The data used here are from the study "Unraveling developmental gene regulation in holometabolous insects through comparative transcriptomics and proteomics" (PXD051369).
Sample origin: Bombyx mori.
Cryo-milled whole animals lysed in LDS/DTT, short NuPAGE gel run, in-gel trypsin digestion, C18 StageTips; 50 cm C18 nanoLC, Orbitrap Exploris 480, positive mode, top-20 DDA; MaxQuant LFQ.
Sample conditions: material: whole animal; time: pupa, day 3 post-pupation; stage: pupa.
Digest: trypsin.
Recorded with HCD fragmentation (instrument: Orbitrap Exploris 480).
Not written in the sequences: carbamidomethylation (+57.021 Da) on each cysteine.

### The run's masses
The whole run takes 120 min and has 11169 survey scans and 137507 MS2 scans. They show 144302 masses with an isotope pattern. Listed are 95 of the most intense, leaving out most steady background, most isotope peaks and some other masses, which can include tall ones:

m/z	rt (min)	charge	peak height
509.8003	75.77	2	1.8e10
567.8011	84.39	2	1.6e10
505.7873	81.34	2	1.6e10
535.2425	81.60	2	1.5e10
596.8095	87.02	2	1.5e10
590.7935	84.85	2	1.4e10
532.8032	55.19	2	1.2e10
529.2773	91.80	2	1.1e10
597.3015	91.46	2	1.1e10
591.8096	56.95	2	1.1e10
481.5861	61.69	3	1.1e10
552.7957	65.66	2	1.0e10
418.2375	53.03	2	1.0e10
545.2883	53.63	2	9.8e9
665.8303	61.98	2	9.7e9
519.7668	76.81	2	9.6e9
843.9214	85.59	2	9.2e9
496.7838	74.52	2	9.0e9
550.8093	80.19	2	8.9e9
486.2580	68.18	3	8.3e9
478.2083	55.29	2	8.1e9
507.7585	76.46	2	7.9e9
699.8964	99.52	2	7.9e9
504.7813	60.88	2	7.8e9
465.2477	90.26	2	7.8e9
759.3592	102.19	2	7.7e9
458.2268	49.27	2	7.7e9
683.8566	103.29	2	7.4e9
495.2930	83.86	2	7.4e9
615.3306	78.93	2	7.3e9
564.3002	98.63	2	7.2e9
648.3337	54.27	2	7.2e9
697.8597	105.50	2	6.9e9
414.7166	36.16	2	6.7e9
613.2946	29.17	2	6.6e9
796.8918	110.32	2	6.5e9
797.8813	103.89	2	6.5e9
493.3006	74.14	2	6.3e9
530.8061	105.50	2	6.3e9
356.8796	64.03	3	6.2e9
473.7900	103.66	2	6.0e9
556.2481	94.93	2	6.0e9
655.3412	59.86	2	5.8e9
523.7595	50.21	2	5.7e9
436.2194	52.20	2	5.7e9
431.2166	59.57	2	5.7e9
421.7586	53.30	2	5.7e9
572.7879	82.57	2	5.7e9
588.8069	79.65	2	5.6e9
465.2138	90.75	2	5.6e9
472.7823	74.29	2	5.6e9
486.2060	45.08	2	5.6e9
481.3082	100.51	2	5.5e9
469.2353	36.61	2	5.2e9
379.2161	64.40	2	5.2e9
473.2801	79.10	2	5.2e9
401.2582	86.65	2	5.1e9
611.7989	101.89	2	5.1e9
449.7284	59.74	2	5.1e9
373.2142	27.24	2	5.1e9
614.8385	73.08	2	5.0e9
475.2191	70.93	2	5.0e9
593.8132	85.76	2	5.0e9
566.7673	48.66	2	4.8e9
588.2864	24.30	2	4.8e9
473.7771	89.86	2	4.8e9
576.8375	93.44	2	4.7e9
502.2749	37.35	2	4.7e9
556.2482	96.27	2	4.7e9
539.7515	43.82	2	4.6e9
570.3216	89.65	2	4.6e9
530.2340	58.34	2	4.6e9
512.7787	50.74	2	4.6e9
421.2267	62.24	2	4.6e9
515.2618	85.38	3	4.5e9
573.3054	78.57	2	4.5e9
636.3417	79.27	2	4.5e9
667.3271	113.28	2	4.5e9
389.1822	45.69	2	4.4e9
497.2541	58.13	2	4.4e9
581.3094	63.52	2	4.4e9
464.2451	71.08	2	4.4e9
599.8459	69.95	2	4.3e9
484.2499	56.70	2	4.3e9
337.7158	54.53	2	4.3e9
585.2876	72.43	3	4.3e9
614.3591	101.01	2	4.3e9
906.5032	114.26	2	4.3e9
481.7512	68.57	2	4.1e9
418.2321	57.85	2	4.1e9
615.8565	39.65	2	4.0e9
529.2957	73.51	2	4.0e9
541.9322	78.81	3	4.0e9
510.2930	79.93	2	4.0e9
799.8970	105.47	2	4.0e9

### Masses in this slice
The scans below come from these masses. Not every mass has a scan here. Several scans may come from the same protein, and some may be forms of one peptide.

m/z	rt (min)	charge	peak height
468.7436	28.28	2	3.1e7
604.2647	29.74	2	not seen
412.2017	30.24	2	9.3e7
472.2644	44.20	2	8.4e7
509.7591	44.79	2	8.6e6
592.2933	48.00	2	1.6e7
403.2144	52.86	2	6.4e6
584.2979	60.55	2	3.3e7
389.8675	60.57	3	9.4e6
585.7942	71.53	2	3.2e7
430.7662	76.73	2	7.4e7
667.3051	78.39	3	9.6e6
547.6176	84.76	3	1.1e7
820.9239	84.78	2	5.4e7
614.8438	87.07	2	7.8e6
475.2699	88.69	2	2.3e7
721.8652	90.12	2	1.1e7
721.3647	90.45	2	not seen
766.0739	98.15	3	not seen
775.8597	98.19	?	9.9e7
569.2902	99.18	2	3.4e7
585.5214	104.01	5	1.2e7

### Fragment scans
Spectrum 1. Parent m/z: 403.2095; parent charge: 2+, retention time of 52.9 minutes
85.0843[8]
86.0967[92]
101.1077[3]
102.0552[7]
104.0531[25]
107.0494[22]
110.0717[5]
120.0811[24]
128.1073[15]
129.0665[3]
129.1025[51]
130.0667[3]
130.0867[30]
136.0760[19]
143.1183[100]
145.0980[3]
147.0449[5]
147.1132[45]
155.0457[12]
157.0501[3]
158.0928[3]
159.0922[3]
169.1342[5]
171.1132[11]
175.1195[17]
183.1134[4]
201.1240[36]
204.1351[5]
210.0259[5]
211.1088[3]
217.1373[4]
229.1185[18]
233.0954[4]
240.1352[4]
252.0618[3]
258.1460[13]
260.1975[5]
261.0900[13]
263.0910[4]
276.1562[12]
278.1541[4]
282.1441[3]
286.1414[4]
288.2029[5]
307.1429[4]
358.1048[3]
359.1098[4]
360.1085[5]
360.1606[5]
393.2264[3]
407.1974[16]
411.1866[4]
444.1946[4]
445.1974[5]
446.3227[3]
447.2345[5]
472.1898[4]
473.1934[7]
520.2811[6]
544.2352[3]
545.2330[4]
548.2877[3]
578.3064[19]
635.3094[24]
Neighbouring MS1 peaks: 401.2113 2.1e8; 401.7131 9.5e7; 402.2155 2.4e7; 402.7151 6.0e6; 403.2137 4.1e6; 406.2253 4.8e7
Candidate sequences: {"GIDIMEK": "85%"}
Protein: N-acyl-aliphatic-L-amino acid amidohydrolase (A0A8R2M5Y1)
Peak labels: y1 +K at 147.1132 | y2 +E at 276.1562 | y3 +M at 407.1974 | y4 +I at 520.2811 | y5 +D at 635.3094 | b2 +GI at 171.1132 | b3 +D at 286.1414 | y1-H2O at 129.1025 | y1-NH3 at 130.0867 | a2 at 143.1183 | a3 at 258.1460 | internal ID-CO at 201.1240 | internal ID at 229.1185 | internal ME-CO at 233.0954 | internal ME at 261.0900 | internal DIM at 360.1606 | imm. L/I at 86.0967 | imm. K at 101.1077 | imm. E at 102.0552 | imm. M at 104.0531

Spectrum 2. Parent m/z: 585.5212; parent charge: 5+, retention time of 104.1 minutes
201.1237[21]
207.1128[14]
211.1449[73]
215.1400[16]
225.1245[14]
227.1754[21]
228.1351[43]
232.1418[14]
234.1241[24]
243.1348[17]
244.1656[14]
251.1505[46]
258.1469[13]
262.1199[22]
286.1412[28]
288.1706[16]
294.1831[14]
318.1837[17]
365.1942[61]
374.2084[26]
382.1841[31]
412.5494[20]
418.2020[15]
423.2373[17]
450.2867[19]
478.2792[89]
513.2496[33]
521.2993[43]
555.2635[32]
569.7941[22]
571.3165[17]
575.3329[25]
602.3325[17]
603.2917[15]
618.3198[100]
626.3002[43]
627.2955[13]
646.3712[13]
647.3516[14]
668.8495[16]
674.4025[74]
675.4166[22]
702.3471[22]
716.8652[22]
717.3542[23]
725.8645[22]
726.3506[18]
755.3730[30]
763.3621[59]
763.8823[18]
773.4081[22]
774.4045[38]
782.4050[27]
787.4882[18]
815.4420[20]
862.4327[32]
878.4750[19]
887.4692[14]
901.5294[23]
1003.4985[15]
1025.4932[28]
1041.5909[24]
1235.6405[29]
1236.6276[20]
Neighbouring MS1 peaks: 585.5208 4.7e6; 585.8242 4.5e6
Candidate sequences: {"LHNIPVINFTPILNTPLYVHAHNER with an M+1 precursor": "99%"}
Protein: N-acyl-aliphatic-L-amino acid amidohydrolase (A0A8R2M5Y1)
Peak labels: y3 +NER at 418.2020 | y4 +H at 555.2635 | y5 +A at 626.3002 | y6 +H at 763.3621 | y6^2+ at 382.1841 | y7 +V at 862.4327 | y8 +Y at 1025.4932 | y8^2+ at 513.2496 | y9^2+ +L at 569.7941 | y10 +P at 1235.6405 | y10^2+ at 618.3198 | y10^3+ at 412.5494 | y11^2+ +T at 668.8495 | y12^2+ +N at 725.8645 | y13^2+ +L at 782.4050 | y15^2+ +PI at 887.4692 | b2 +LH at 251.1505 | b3 +N at 365.1942 | b4 +I at 478.2792 | b5 +P at 575.3329 | b5^2+ at 288.1706 | b6 +V at 674.4025 | b7 +I at 787.4882 | b8 +N at 901.5294 | y12-H2O^2+ at 716.8652 | y12-NH3^2+ at 717.3542 | y13-H2O^2+ at 773.4081 | y15-H2O^2+ at 878.4750 | a4 at 450.2867 | internal IP at 211.1449 | internal IL at 227.1754 | internal NI at 228.1351 | internal NF-CO at 234.1241 | internal NF at 262.1199 | internal PLY at 374.2084

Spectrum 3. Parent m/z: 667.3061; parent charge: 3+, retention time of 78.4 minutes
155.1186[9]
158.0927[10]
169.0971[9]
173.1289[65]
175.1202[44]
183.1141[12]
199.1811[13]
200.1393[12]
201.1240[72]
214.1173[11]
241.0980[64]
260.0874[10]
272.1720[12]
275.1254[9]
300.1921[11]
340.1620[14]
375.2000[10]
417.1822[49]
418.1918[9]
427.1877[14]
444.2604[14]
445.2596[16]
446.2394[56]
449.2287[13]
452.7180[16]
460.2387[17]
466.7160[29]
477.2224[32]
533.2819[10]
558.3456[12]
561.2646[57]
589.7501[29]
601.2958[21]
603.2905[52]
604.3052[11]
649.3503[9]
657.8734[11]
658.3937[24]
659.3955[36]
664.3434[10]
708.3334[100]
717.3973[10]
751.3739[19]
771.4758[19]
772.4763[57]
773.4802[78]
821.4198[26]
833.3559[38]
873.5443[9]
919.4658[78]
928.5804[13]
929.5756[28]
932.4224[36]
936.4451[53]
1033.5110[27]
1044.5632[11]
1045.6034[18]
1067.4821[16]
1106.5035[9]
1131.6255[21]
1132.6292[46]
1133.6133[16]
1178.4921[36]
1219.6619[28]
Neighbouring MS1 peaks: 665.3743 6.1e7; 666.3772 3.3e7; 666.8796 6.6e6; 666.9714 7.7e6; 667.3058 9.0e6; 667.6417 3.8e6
Candidate sequences: {"TTHHPSGDVMDIFDAAER with an M+1 precursor": "99%"}
Protein: Cytoplasmic aconitate hydratase (A0A8R1WGX6)
Peak labels: y1 +R at 175.1202 | y3 +AE at 375.2000 | y4 +A at 446.2394 | y5 +D at 561.2646 | y6 +F at 708.3334 | y7 +I at 821.4198 | y8 +D at 936.4451 | y9 +M at 1067.4821 | b3 +TTH at 340.1620 | b4 +H at 477.2224 | b8 at 833.3559 | b8^2+ at 417.1822 | b9 +V at 932.4224 | b9^2+ at 466.7160 | b11 +MD at 1178.4921 | b11^2+ at 589.7501 | y1-NH3 at 158.0927 | a4 at 449.2287 | internal SGD at 260.0874

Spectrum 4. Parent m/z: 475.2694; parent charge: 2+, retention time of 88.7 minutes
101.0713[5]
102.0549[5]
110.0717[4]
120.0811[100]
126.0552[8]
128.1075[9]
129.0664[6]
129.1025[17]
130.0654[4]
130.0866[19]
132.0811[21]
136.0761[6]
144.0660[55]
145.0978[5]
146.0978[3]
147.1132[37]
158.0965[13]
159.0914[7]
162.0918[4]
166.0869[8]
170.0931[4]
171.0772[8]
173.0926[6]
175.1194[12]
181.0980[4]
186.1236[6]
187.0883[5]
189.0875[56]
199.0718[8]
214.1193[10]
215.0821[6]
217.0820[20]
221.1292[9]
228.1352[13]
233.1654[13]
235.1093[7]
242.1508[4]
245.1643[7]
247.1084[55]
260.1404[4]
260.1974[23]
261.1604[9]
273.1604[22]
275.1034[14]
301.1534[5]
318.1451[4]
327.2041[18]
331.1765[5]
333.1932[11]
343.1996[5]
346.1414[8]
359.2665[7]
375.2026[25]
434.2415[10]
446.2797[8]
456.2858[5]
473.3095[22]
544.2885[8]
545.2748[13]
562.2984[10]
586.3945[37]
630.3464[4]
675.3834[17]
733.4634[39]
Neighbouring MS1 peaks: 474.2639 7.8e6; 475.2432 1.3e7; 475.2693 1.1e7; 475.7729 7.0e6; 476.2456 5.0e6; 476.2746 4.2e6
Candidate sequences: {"DTFLNVIK": "90%"}
Protein: CRAL-TRIO domain-containing protein (101741724, A0A8R1WHY9)
Peak labels: y1 +K at 147.1132 | y2 +I at 260.1974 | y3 +V at 359.2665 | y4 +N at 473.3095 | y5 +L at 586.3945 | y6 +F at 733.4634 | b2 +DT at 217.0820 | y1-H2O at 129.1025 | y1-NH3 at 130.0866 | y4-NH3 at 456.2858 | b2-H2O at 199.0718 | b3-H2O at 346.1414 | a2 at 189.0875 | internal NV-CO at 186.1236 | internal NV at 214.1193 | internal LN at 228.1352 | internal FL-CO at 233.1654 | internal FL at 261.1604 | internal LNV at 327.2041 | internal FLN at 375.2026 | imm. F at 120.0811

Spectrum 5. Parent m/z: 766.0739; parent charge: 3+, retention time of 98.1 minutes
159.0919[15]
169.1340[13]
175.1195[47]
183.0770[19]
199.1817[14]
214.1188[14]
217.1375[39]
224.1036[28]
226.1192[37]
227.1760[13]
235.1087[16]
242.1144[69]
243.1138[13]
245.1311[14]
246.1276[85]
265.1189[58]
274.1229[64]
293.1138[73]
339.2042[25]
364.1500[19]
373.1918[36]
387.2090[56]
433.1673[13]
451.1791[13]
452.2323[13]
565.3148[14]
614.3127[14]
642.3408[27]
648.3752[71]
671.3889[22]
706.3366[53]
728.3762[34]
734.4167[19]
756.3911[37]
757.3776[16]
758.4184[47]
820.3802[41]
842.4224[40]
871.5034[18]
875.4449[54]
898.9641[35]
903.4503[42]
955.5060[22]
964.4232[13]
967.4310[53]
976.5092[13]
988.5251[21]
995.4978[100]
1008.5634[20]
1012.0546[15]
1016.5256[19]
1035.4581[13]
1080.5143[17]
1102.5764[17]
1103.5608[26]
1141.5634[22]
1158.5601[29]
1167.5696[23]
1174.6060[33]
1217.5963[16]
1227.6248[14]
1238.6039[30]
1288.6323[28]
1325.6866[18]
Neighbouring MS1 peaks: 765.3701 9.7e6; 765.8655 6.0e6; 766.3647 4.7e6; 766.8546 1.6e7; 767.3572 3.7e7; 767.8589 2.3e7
Candidate sequences: {"CLLLLGDSVTTDHISPAGSIAR": "99%"}
Protein: Cytoplasmic aconitate hydratase (A0A8R1WGX6)
Peak labels: y1 +R at 175.1195 | y7 at 671.3889 | y8 +S at 758.4184 | y9 +I at 871.5034 | y10 +H at 1008.5634 | y13 +TTD at 1325.6866 | y15^2+ +SV at 756.3911 | y17^2+ +GD at 842.4224 | y18^2+ +L at 898.9641 | y19^2+ +L at 955.5060 | y20^2+ +L at 1012.0546 | b2 +CL at 274.1229 | b3 +L at 387.2090 | a2 at 246.1276 | internal PAG at 226.1192

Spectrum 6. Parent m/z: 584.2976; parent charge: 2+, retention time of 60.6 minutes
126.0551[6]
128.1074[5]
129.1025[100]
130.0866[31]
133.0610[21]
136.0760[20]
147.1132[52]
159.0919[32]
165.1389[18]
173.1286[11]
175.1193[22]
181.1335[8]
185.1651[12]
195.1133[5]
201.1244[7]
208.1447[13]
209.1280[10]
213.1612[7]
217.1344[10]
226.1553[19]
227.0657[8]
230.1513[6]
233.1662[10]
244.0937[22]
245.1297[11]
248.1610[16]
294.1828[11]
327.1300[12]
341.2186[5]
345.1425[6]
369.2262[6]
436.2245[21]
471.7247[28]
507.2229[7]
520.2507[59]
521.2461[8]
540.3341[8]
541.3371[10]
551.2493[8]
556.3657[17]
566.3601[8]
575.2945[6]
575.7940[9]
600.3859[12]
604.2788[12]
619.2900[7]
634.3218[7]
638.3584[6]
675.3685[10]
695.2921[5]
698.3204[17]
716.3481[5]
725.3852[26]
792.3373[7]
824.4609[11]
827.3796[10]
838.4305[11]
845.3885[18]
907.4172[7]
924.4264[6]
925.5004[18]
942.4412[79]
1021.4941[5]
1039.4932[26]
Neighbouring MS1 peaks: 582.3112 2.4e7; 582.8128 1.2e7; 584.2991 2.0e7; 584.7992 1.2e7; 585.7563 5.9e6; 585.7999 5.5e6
Candidate sequences: {"KPPFFDGMTK": "99%"}
Protein: Cytoplasmic aconitate hydratase (A0A8R1WGX6)
Peak labels: y1 +K at 147.1132 | y2 +T at 248.1610 | y4 +GM at 436.2245 | y5 +D at 551.2493 | y6 +F at 698.3204 | y7 +F at 845.3885 | y8 +P at 942.4412 | y8^2+ at 471.7247 | y9 +P at 1039.4932 | y9^2+ at 520.2507 | b2 +KP at 226.1553 | y1-H2O at 129.1025 | y1-NH3 at 130.0866 | y2-H2O at 230.1513 | y7-H2O at 827.3796 | y8-H2O at 924.4264 | b2-H2O at 208.1447 | b2-NH3 at 209.1280 | parent-H2O^2+ at 575.2945 | internal PP at 195.1133 | internal PF-CO at 217.1344 | internal PF at 245.1297 | internal PFFD at 507.2229 | internal PPFFD at 604.2788 | internal PFFDGM at 695.2921

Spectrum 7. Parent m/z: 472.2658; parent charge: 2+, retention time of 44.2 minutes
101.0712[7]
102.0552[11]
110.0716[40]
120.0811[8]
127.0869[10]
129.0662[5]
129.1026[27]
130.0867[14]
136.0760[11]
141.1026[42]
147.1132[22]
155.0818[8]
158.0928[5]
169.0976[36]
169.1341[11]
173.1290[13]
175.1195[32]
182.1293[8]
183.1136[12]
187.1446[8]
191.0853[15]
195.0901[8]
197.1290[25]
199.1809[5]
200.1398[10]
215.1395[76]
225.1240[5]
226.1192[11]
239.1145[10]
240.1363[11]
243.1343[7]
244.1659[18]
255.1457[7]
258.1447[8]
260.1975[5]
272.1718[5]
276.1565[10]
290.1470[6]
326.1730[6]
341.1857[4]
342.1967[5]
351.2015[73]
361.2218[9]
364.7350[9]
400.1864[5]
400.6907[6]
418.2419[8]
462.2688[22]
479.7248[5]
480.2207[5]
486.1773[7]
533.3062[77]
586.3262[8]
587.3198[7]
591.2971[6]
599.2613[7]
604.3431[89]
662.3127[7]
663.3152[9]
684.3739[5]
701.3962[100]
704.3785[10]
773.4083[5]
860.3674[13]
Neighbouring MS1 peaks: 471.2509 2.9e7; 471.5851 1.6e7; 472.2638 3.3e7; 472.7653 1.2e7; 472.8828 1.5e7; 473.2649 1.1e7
Candidate sequences: {"ELPAATSVR": "98%"}
Protein: Cytoplasmic aconitate hydratase (A0A8R1WGX6)
Peak labels: y1 +R at 175.1195 | y3 +SV at 361.2218 | y4 +T at 462.2688 | y5 +A at 533.3062 | y6 +A at 604.3431 | y7 +P at 701.3962 | y7^2+ at 351.2015 | b2 +EL at 243.1343 | y1-NH3 at 158.0928 | y6-NH3 at 587.3198 | y7-NH3 at 684.3739 | y7-H2O^2+ at 342.1967 | b2-H2O at 225.1240 | a1 at 102.0552 | a2 at 215.1395 | internal PA-CO at 141.1026 | internal PA at 169.0976 | internal PAA at 240.1363 | internal PAAT at 341.1857

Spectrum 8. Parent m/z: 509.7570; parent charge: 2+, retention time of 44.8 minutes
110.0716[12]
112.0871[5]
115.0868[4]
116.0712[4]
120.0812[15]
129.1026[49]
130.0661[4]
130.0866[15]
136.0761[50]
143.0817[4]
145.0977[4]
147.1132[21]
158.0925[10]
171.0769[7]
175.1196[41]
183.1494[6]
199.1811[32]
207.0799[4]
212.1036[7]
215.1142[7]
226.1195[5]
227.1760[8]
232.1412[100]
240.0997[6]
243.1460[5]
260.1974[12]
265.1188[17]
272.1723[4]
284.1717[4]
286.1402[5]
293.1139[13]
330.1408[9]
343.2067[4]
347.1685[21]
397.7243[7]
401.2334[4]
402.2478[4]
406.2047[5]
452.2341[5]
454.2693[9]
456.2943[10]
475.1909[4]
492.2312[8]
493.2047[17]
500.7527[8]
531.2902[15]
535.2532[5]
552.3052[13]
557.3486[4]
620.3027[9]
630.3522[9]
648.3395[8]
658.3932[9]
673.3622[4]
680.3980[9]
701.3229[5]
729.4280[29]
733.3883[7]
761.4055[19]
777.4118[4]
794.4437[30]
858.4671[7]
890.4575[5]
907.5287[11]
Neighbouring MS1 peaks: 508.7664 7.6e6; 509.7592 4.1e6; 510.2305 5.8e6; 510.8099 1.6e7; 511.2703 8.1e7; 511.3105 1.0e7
Candidate sequences: {"QEMVENLR": "90%"}
Protein: CRAL-TRIO domain-containing protein (101741724, A0A8R1WHY9)
Peak labels: y1 +R at 175.1196 | y3 +NL at 402.2478 | y4 +E at 531.2902 | y5 +V at 630.3522 | y6 +M at 761.4055 | y7 +E at 890.4575 | y1-NH3 at 158.0925 | b2-H2O at 240.0997 | parent-H2O^2+ at 500.7527 | imm. R-NH3 at 112.0871

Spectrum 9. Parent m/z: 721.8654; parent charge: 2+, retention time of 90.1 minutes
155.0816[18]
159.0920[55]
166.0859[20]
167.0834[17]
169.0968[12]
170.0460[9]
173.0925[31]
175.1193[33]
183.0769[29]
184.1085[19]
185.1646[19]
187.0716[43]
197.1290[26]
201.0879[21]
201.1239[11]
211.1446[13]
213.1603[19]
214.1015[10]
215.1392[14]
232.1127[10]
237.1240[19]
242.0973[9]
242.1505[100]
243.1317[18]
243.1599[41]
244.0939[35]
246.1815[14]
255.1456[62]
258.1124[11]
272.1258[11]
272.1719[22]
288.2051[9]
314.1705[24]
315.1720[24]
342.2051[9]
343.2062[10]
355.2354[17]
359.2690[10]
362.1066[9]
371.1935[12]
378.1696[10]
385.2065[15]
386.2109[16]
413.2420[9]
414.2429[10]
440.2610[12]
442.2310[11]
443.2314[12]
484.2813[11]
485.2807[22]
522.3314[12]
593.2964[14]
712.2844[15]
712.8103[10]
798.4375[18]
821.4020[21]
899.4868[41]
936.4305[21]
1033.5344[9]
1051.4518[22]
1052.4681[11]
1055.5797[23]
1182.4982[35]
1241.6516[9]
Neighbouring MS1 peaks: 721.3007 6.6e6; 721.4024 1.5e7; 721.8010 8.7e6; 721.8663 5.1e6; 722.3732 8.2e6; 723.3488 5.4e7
Candidate sequences: {"EAGEGVTFEYLVK with an M+1 precursor": "99%"}
Protein: N-acyl-aliphatic-L-amino acid amidohydrolase (A0A8R2M5Y1)
Peak labels: y2 +VK at 246.1815 | y3 +L at 359.2690 | y4 +Y at 522.3314 | y6 +FE at 798.4375 | y7 +T at 899.4868 | y9 +GV at 1055.5797 | y11 +GE at 1241.6516 | b2 +EA at 201.0879 | b3 +G at 258.1124 | b2-H2O at 183.0769 | a2 at 173.0925

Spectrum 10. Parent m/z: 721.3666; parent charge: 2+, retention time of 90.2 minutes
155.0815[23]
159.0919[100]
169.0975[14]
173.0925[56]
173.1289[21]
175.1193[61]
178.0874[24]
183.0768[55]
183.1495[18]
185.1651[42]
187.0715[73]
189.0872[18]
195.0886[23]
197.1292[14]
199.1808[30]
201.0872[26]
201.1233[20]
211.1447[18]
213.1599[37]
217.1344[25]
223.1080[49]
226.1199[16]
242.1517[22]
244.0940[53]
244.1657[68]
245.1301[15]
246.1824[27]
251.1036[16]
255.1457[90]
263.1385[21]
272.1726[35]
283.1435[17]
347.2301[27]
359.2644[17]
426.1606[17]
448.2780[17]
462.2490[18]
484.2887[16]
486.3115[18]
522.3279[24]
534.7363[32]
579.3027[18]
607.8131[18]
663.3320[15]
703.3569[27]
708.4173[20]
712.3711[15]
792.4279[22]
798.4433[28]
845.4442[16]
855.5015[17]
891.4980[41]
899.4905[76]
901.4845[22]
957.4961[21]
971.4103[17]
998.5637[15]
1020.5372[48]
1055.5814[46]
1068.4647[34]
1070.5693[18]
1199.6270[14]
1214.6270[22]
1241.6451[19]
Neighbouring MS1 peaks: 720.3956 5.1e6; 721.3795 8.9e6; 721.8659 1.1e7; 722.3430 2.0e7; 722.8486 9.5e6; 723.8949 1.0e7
Candidate sequences: {"EAGEGVTFEYLVK": "99%"}
Protein: N-acyl-aliphatic-L-amino acid amidohydrolase (A0A8R2M5Y1)
Peak labels: y2 +VK at 246.1824 | y3 +L at 359.2644 | y4 +Y at 522.3279 | y6 +FE at 798.4433 | y7 +T at 899.4905 | y8 +V at 998.5637 | y9 +G at 1055.5814 | y11 +GE at 1241.6451 | b2 +EA at 201.0872 | b2-H2O at 183.0768 | b5-H2O at 426.1606 | a2 at 173.0925 | internal GEG at 244.0940

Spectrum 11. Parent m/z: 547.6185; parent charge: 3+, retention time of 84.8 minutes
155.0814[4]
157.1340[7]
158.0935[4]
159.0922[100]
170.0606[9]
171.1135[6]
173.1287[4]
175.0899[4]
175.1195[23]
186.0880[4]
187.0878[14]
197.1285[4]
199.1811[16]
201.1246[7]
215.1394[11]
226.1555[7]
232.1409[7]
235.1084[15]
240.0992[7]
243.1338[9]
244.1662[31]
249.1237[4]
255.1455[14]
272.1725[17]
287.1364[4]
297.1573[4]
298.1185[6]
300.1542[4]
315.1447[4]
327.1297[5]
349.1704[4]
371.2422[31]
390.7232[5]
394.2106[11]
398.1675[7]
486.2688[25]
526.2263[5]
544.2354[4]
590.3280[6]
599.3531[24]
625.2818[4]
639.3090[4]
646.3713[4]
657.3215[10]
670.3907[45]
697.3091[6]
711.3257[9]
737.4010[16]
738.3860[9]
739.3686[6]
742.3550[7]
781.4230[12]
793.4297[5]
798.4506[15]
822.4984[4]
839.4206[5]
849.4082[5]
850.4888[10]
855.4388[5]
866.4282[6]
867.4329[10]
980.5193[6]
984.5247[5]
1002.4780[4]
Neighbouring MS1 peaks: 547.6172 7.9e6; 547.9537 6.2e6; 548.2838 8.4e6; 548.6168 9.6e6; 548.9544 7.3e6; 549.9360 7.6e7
Candidate sequences: {"IEQGSAAWQALDVPR": "99%"}
Protein: Cytoplasmic aconitate hydratase (A0A8R1WGX6)
Peak labels: y1 +R at 175.1195 | y2 +P at 272.1725 | y3 +V at 371.2422 | y4 +D at 486.2688 | y5 +L at 599.3531 | y6 +A at 670.3907 | y7 +Q at 798.4506 | y8 +W at 984.5247 | b2 +IE at 243.1338 | b7 at 657.3215 | y1-NH3 at 158.0935 | y2-NH3 at 255.1455 | y7-NH3 at 781.4230 | y7-H2O^2+ at 390.7232 | b7-H2O at 639.3090 | a2 at 215.1394 | internal QG at 186.0880 | internal VP at 197.1285 | internal GSAA at 287.1364 | internal ALD at 300.1542 | internal WQ at 315.1447 | imm. W at 159.0922

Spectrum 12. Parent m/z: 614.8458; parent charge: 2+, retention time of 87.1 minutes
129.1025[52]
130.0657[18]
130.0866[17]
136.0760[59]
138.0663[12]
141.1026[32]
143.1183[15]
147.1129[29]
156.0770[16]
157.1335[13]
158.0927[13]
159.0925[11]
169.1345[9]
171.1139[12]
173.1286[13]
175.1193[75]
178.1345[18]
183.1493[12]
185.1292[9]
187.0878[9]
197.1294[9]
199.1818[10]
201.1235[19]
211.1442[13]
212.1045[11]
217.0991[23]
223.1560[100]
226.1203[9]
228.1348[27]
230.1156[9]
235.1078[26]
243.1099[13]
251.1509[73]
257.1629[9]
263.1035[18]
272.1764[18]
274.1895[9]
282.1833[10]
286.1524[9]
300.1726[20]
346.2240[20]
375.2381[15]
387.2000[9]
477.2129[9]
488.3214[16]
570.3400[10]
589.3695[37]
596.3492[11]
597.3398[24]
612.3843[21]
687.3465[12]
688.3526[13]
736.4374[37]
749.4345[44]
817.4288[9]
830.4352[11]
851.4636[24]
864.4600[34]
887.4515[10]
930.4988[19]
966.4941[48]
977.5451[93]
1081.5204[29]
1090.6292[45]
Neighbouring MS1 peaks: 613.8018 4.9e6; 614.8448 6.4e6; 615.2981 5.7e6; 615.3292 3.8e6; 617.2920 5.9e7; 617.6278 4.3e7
Candidate sequences: {"HLIDLNFTVR with an M+1 precursor": "99%"}
Protein: CRAL-TRIO domain-containing protein (101741724, A0A8R1WHY9)
Peak labels: y1 +R at 175.1193 | y2 +V at 274.1895 | y3 +T at 375.2381 | y6 +LNF at 749.4345 | y7 +D at 864.4600 | y8 +I at 977.5451 | y9 +L at 1090.6292 | b2 +HL at 251.1509 | y1-NH3 at 158.0927 | y2-NH3 at 257.1629 | b3-H2O at 346.2240 | a2 at 223.1560

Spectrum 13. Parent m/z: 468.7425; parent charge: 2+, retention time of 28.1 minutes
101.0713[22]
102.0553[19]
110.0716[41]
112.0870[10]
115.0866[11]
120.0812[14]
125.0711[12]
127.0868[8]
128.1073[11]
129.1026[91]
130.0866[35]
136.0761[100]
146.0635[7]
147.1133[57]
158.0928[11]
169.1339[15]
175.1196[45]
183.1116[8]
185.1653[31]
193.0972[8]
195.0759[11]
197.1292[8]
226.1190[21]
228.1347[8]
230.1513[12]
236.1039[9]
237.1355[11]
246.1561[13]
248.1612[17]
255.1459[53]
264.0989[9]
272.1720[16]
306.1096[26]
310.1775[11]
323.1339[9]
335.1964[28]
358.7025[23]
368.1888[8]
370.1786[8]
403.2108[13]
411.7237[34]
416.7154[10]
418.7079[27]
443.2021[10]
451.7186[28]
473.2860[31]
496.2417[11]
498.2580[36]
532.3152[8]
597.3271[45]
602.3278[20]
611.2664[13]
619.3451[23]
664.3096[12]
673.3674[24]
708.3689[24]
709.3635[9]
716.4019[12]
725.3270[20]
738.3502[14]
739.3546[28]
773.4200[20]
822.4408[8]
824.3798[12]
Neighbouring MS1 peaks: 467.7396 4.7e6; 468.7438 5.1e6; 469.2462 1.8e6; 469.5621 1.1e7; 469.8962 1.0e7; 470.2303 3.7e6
Candidate sequences: {"NPQVYSTK": "98%"}
Protein: N-acyl-aliphatic-L-amino acid amidohydrolase (A0A8R2M5Y1)
Peak labels: y1 +K at 147.1133 | y2 +T at 248.1612 | y3 +S at 335.1964 | y4 +Y at 498.2580 | y5 +V at 597.3271 | y7 +PQ at 822.4408 | y7^2+ at 411.7237 | y1-H2O at 129.1026 | y1-NH3 at 130.0866 | y2-H2O at 230.1513 | y7-NH3^2+ at 403.2108 | b2-NH3 at 195.0759 | b3-NH3 at 323.1339 | imm. Q at 101.0713 | imm. Y at 136.0761

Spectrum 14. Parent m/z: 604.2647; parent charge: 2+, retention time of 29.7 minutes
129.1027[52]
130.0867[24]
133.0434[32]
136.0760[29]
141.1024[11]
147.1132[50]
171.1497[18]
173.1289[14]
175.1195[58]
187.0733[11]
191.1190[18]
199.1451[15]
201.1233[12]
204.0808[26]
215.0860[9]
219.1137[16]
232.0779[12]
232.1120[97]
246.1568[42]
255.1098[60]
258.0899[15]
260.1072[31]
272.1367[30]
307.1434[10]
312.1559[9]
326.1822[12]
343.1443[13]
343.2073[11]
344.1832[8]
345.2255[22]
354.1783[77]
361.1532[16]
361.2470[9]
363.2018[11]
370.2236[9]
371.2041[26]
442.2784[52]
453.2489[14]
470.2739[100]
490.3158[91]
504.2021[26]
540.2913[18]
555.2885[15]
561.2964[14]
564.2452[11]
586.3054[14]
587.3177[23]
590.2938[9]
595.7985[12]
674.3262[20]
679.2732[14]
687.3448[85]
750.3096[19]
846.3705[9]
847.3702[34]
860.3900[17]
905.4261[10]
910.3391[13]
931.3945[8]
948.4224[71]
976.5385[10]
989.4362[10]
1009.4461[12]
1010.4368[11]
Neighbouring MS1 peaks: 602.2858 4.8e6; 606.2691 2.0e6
Candidate sequences: {"CVTCPGATDAR": "95%"}
Protein: N-acyl-aliphatic-L-amino acid amidohydrolase (A0A8R2M5Y1)
Peak labels: y1 +R at 175.1195 | y2 +A at 246.1568 | y6 at 590.2938 | y7 +P at 687.3448 | y8 +C at 847.3702 | y9 +T at 948.4224 | b2 +CV at 260.1072 | b3 +T at 361.1532 | y9-NH3 at 931.3945 | b3-H2O at 343.1443 | a1 at 133.0434 | a2 at 232.1120

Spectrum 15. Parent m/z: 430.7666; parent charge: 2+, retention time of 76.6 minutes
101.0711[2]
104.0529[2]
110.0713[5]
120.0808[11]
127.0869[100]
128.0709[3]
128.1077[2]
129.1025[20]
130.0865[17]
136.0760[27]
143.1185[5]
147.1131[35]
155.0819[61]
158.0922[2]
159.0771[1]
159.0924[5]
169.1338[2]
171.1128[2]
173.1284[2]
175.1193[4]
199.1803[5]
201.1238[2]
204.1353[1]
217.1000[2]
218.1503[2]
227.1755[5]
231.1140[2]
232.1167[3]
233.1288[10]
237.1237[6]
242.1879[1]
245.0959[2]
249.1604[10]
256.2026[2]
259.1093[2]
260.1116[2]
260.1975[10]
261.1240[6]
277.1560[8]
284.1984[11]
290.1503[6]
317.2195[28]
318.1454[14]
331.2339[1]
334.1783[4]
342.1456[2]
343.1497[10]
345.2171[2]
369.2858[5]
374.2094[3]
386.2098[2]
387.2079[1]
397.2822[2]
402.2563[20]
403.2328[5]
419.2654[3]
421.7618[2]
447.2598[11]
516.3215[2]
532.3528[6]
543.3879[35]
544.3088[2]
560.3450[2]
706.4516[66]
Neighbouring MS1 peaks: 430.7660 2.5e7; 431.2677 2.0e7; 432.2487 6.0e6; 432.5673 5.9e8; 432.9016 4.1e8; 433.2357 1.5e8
Candidate sequences: {"GPYLLGIK": "99%"}
Protein: Cytoplasmic aconitate hydratase (A0A8R1WGX6)
Peak labels: y1 +K at 147.1131 | y2 +I at 260.1975 | y3 +G at 317.2195 | y5 +LL at 543.3879 | y6 +Y at 706.4516 | y7^2+ +P at 402.2563 | b2 +GP at 155.0819 | b3 +Y at 318.1454 | b5 +LL at 544.3088 | y1-H2O at 129.1025 | y1-NH3 at 130.0865 | y2-H2O at 242.1879 | y6-NH3^2+ at 345.2171 | a2 at 127.0869 | a3 at 290.1503 | a5 at 516.3215 | parent-H2O^2+ at 421.7618 | internal LG-CO at 143.1185 | internal LG at 171.1128 | internal LL-CO at 199.1803 | internal LL at 227.1755 | internal PY-CO at 233.1288 | internal YL-CO at 249.1604 | internal PY at 261.1240 | internal YL at 277.1560 | internal LLG at 284.1984 | internal PYL at 374.2094 | internal LLGI at 397.2822 | internal YLLG at 447.2598 | imm. Y at 136.0760

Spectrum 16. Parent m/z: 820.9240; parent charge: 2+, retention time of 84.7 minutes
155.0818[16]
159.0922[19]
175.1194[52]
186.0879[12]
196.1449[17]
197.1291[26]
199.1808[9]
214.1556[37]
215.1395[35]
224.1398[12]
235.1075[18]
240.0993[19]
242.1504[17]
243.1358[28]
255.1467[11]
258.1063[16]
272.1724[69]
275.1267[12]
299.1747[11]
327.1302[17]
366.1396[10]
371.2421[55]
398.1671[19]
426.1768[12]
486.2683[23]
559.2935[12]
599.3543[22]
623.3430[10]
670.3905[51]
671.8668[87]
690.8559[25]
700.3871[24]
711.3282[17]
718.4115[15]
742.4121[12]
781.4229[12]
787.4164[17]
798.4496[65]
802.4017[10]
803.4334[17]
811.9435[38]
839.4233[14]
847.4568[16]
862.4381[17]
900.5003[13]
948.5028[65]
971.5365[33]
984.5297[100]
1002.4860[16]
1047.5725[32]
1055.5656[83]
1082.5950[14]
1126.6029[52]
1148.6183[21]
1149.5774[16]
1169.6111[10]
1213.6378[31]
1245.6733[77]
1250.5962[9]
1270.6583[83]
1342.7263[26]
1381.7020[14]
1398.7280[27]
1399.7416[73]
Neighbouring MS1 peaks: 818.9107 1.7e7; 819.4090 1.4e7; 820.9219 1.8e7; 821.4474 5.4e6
The same neutral mass as scan 11, at another charge and at about the same time. Shared peaks include scan 11's y1, y2, y3, y4, y5, y6, y7 and y8.
Candidate sequences: {"IEQGSAAWQALDVPR": "99%"}
Protein: Cytoplasmic aconitate hydratase (A0A8R1WGX6)
Peak labels: y1 +R at 175.1194 | y2 +P at 272.1724 | y3 +V at 371.2421 | y4 +D at 486.2683 | y5 +L at 599.3543 | y6 +A at 670.3905 | y7 +Q at 798.4496 | y8 +W at 984.5297 | y9 +A at 1055.5656 | y10 +A at 1126.6029 | y11 +S at 1213.6378 | y12 +G at 1270.6583 | y13 +Q at 1398.7280 | b2 +IE at 243.1358 | y2-NH3 at 255.1467 | y7-NH3 at 781.4229 | y13-NH3 at 1381.7020 | y13-H2O^2+ at 690.8559 | a2 at 215.1395 | internal QG at 186.0879 | internal VP at 197.1291 | imm. W at 159.0922

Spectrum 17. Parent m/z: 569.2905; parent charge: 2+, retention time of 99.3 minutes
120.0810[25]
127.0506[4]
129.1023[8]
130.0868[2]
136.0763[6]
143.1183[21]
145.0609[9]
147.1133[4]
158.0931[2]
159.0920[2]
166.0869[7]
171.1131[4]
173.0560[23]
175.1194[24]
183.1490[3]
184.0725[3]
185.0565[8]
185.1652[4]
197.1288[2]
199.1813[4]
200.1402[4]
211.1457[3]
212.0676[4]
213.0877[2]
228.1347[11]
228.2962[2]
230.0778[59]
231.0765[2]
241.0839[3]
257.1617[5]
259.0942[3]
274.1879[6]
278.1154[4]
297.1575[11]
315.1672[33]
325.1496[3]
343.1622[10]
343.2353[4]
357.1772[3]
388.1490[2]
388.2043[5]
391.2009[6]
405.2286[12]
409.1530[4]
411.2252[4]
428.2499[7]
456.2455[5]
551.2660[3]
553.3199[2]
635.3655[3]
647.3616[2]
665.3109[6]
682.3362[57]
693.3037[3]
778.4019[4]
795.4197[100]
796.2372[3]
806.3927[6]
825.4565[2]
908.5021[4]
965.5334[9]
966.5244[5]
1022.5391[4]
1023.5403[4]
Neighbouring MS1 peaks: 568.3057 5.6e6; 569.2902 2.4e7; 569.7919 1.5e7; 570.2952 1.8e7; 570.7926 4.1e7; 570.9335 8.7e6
Candidate sequences: {"N(deam)GGILNYMVR": "98%"}
Protein: Cytoplasmic aconitate hydratase (A0A8R1WGX6)
Peak labels: y1 +R at 175.1194 | y2 +V at 274.1879 | y3 +M at 405.2286 | y5 +NY at 682.3362 | y6 +L at 795.4197 | y7 +I at 908.5021 | y8 +G at 965.5334 | y9 +G at 1022.5391 | b2 +N(deam)G at 173.0560 | b3 +G at 230.0778 | b4 +I at 343.1622 | b5 +L at 456.2455 | y1-NH3 at 158.0931 | y2-NH3 at 257.1617 | y3-NH3 at 388.2043 | y4-NH3 at 551.2660 | y5-NH3 at 665.3109 | b3-H2O at 212.0676 | b4-H2O at 325.1496 | a2 at 145.0609 | a4 at 315.1672 | a5 at 428.2499 | internal GI-CO at 143.1183 | internal GI at 171.1131 | internal LN-CO at 200.1402 | internal LN at 228.1347 | internal NY at 278.1154 | internal LNY at 391.2009 | internal NYM at 409.1530 | imm. Y at 136.0763 | y9 isotope at 1023.5403

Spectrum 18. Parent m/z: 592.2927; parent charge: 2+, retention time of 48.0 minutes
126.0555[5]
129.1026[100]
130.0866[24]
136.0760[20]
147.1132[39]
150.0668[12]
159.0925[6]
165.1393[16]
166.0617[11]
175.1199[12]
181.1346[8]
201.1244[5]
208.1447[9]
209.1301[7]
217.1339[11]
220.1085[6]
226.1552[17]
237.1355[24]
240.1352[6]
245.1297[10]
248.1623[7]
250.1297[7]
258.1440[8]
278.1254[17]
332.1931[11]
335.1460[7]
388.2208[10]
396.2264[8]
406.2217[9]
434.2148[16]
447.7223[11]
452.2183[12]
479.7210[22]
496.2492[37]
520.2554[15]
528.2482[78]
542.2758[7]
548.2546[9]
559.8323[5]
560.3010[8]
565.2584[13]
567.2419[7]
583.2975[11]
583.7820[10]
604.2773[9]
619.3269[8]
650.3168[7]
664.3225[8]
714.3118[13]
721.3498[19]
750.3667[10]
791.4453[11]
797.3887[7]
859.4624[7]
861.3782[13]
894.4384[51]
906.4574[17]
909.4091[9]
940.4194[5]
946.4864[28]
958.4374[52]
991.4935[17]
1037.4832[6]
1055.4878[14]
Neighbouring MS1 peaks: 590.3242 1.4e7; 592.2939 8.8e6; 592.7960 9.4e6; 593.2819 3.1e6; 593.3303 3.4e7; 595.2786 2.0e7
Against scan 6, the neutral mass is about 15.99 Da heavier. The peaks in common include scan 6's b2, y1 and y2. Shifted by that mass: that scan's y4 to 452.2183, y5 to 567.2419, y6 to 714.3118, y7 to 861.3782, y8 to 958.4374.
Candidate sequences: {"KPPFFDGM(ox)TK": "99%"}
Protein: Cytoplasmic aconitate hydratase (A0A8R1WGX6)
Peak labels: y1 +K at 147.1132 | y2 +T at 248.1623 | y4 +GM(ox) at 452.2183 | y5 +D at 567.2419 | y6 +F at 714.3118 | y7 +F at 861.3782 | y8 +P at 958.4374 | y8^2+ at 479.7210 | y9 +P at 1055.4878 | y9^2+ at 528.2482 | b2 +KP at 226.1552 | b9 at 1037.4832 | y1-H2O at 129.1026 | y1-NH3 at 130.0866 | y4-CH4SO at 388.2208 | y6-CH4SO at 650.3168 | y7-CH4SO at 797.3887 | y8-CH4SO at 894.4384 | y8-H2O at 940.4194 | y8-CH4SO^2+ at 447.7223 | y9-CH4SO at 991.4935 | y9-CH4SO^2+ at 496.2492 | b2-H2O at 208.1447 | b2-NH3 at 209.1301 | parent-NH3^2+ at 583.7820 | internal PPFFD at 604.2773

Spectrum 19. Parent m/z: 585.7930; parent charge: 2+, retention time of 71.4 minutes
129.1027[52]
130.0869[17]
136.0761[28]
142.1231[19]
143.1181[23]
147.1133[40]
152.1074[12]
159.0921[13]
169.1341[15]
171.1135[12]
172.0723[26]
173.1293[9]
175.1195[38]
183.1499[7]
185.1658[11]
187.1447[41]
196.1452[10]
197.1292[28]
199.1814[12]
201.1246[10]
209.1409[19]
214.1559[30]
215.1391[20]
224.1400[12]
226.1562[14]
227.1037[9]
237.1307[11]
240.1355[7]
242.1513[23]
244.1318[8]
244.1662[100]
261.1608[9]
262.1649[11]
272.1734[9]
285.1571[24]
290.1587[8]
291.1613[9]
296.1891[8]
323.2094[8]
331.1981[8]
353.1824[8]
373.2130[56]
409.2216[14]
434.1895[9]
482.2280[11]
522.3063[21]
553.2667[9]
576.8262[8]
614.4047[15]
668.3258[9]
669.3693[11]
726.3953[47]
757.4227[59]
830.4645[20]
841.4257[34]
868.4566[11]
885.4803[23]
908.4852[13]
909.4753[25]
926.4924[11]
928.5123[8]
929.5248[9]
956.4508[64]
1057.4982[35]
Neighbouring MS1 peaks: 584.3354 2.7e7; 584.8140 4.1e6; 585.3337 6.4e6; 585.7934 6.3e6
Candidate sequences: {"LTDDGFIYAR": "99%"}
Protein: N-acyl-aliphatic-L-amino acid amidohydrolase (A0A8R2M5Y1)
Peak labels: y1 +R at 175.1195 | y3 +YA at 409.2216 | y4 +I at 522.3063 | y5 +F at 669.3693 | y6 +G at 726.3953 | y7 +D at 841.4257 | y8 +D at 956.4508 | y9 +T at 1057.4982 | b2 +LT at 215.1391 | b2-H2O at 197.1292 | a2 at 187.1447 | imm. Y at 136.0761

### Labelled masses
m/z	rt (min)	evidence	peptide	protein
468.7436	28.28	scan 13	NPQVYSTK	N-acyl-aliphatic-L-amino acid amidohydrolase (A0A8R2M5Y1)
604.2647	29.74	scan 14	CVTCPGATDAR	N-acyl-aliphatic-L-amino acid amidohydrolase (A0A8R2M5Y1)
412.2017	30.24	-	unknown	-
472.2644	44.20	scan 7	ELPAATSVR	Cytoplasmic aconitate hydratase (A0A8R1WGX6)
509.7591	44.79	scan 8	QEMVENLR	CRAL-TRIO domain-containing protein (A0A8R1WHY9)
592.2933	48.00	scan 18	KPPFFDGM(ox)TK	Cytoplasmic aconitate hydratase (A0A8R1WGX6)
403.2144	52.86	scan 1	GIDIMEK	N-acyl-aliphatic-L-amino acid amidohydrolase (A0A8R2M5Y1)
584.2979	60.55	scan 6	KPPFFDGMTK	Cytoplasmic aconitate hydratase (A0A8R1WGX6)
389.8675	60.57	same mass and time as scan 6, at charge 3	KPPFFDGMTK	Cytoplasmic aconitate hydratase (A0A8R1WGX6)
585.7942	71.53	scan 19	LTDDGFIYAR	N-acyl-aliphatic-L-amino acid amidohydrolase (A0A8R2M5Y1)
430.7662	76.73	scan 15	GPYLLGIK	Cytoplasmic aconitate hydratase (A0A8R1WGX6)
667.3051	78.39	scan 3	TTHHPSGDVMDIFDAAER with an M+1 precursor	Cytoplasmic aconitate hydratase (A0A8R1WGX6)
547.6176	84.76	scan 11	IEQGSAAWQALDVPR	Cytoplasmic aconitate hydratase (A0A8R1WGX6)
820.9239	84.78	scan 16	IEQGSAAWQALDVPR	Cytoplasmic aconitate hydratase (A0A8R1WGX6)
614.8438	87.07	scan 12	HLIDLNFTVR with an M+1 precursor	CRAL-TRIO domain-containing protein (A0A8R1WHY9)
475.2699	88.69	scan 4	DTFLNVIK	CRAL-TRIO domain-containing protein (A0A8R1WHY9)
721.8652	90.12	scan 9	EAGEGVTFEYLVK with an M+1 precursor	N-acyl-aliphatic-L-amino acid amidohydrolase (A0A8R2M5Y1)
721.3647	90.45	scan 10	EAGEGVTFEYLVK	N-acyl-aliphatic-L-amino acid amidohydrolase (A0A8R2M5Y1)
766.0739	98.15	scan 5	CLLLLGDSVTTDHISPAGSIAR	Cytoplasmic aconitate hydratase (A0A8R1WGX6)
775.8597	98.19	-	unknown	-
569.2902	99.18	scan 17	N(deam)GGILNYMVR	Cytoplasmic aconitate hydratase (A0A8R1WGX6)
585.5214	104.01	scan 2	LHNIPVINFTPILNTPLYVHAHNER with an M+1 precursor	N-acyl-aliphatic-L-amino acid amidohydrolase (A0A8R2M5Y1)

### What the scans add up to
- Scans 1, 2, 9, 10, 13, 14 and 19: 6 peptides of N-acyl-aliphatic-L-amino acid amidohydrolase (A0A8R2M5Y1). These scans cover residues 97-106, 294-314, 338-348, 352-376 and 385-391 of its 399 residues.
- Scans 3, 5, 6, 7, 11, 15, 16, 17 and 18: 7 peptides of Cytoplasmic aconitate hydratase (A0A8R1WGX6). These scans cover residues 620-634, 649-667, 671-692, 745-762, 790-797 and 880-889 of its 892 residues.
- Scans 4, 8 and 12: 3 peptides of CRAL-TRIO domain-containing protein (101741724, A0A8R1WHY9). These scans cover residues 20-27, 62-71 and 209-216 of its 295 residues.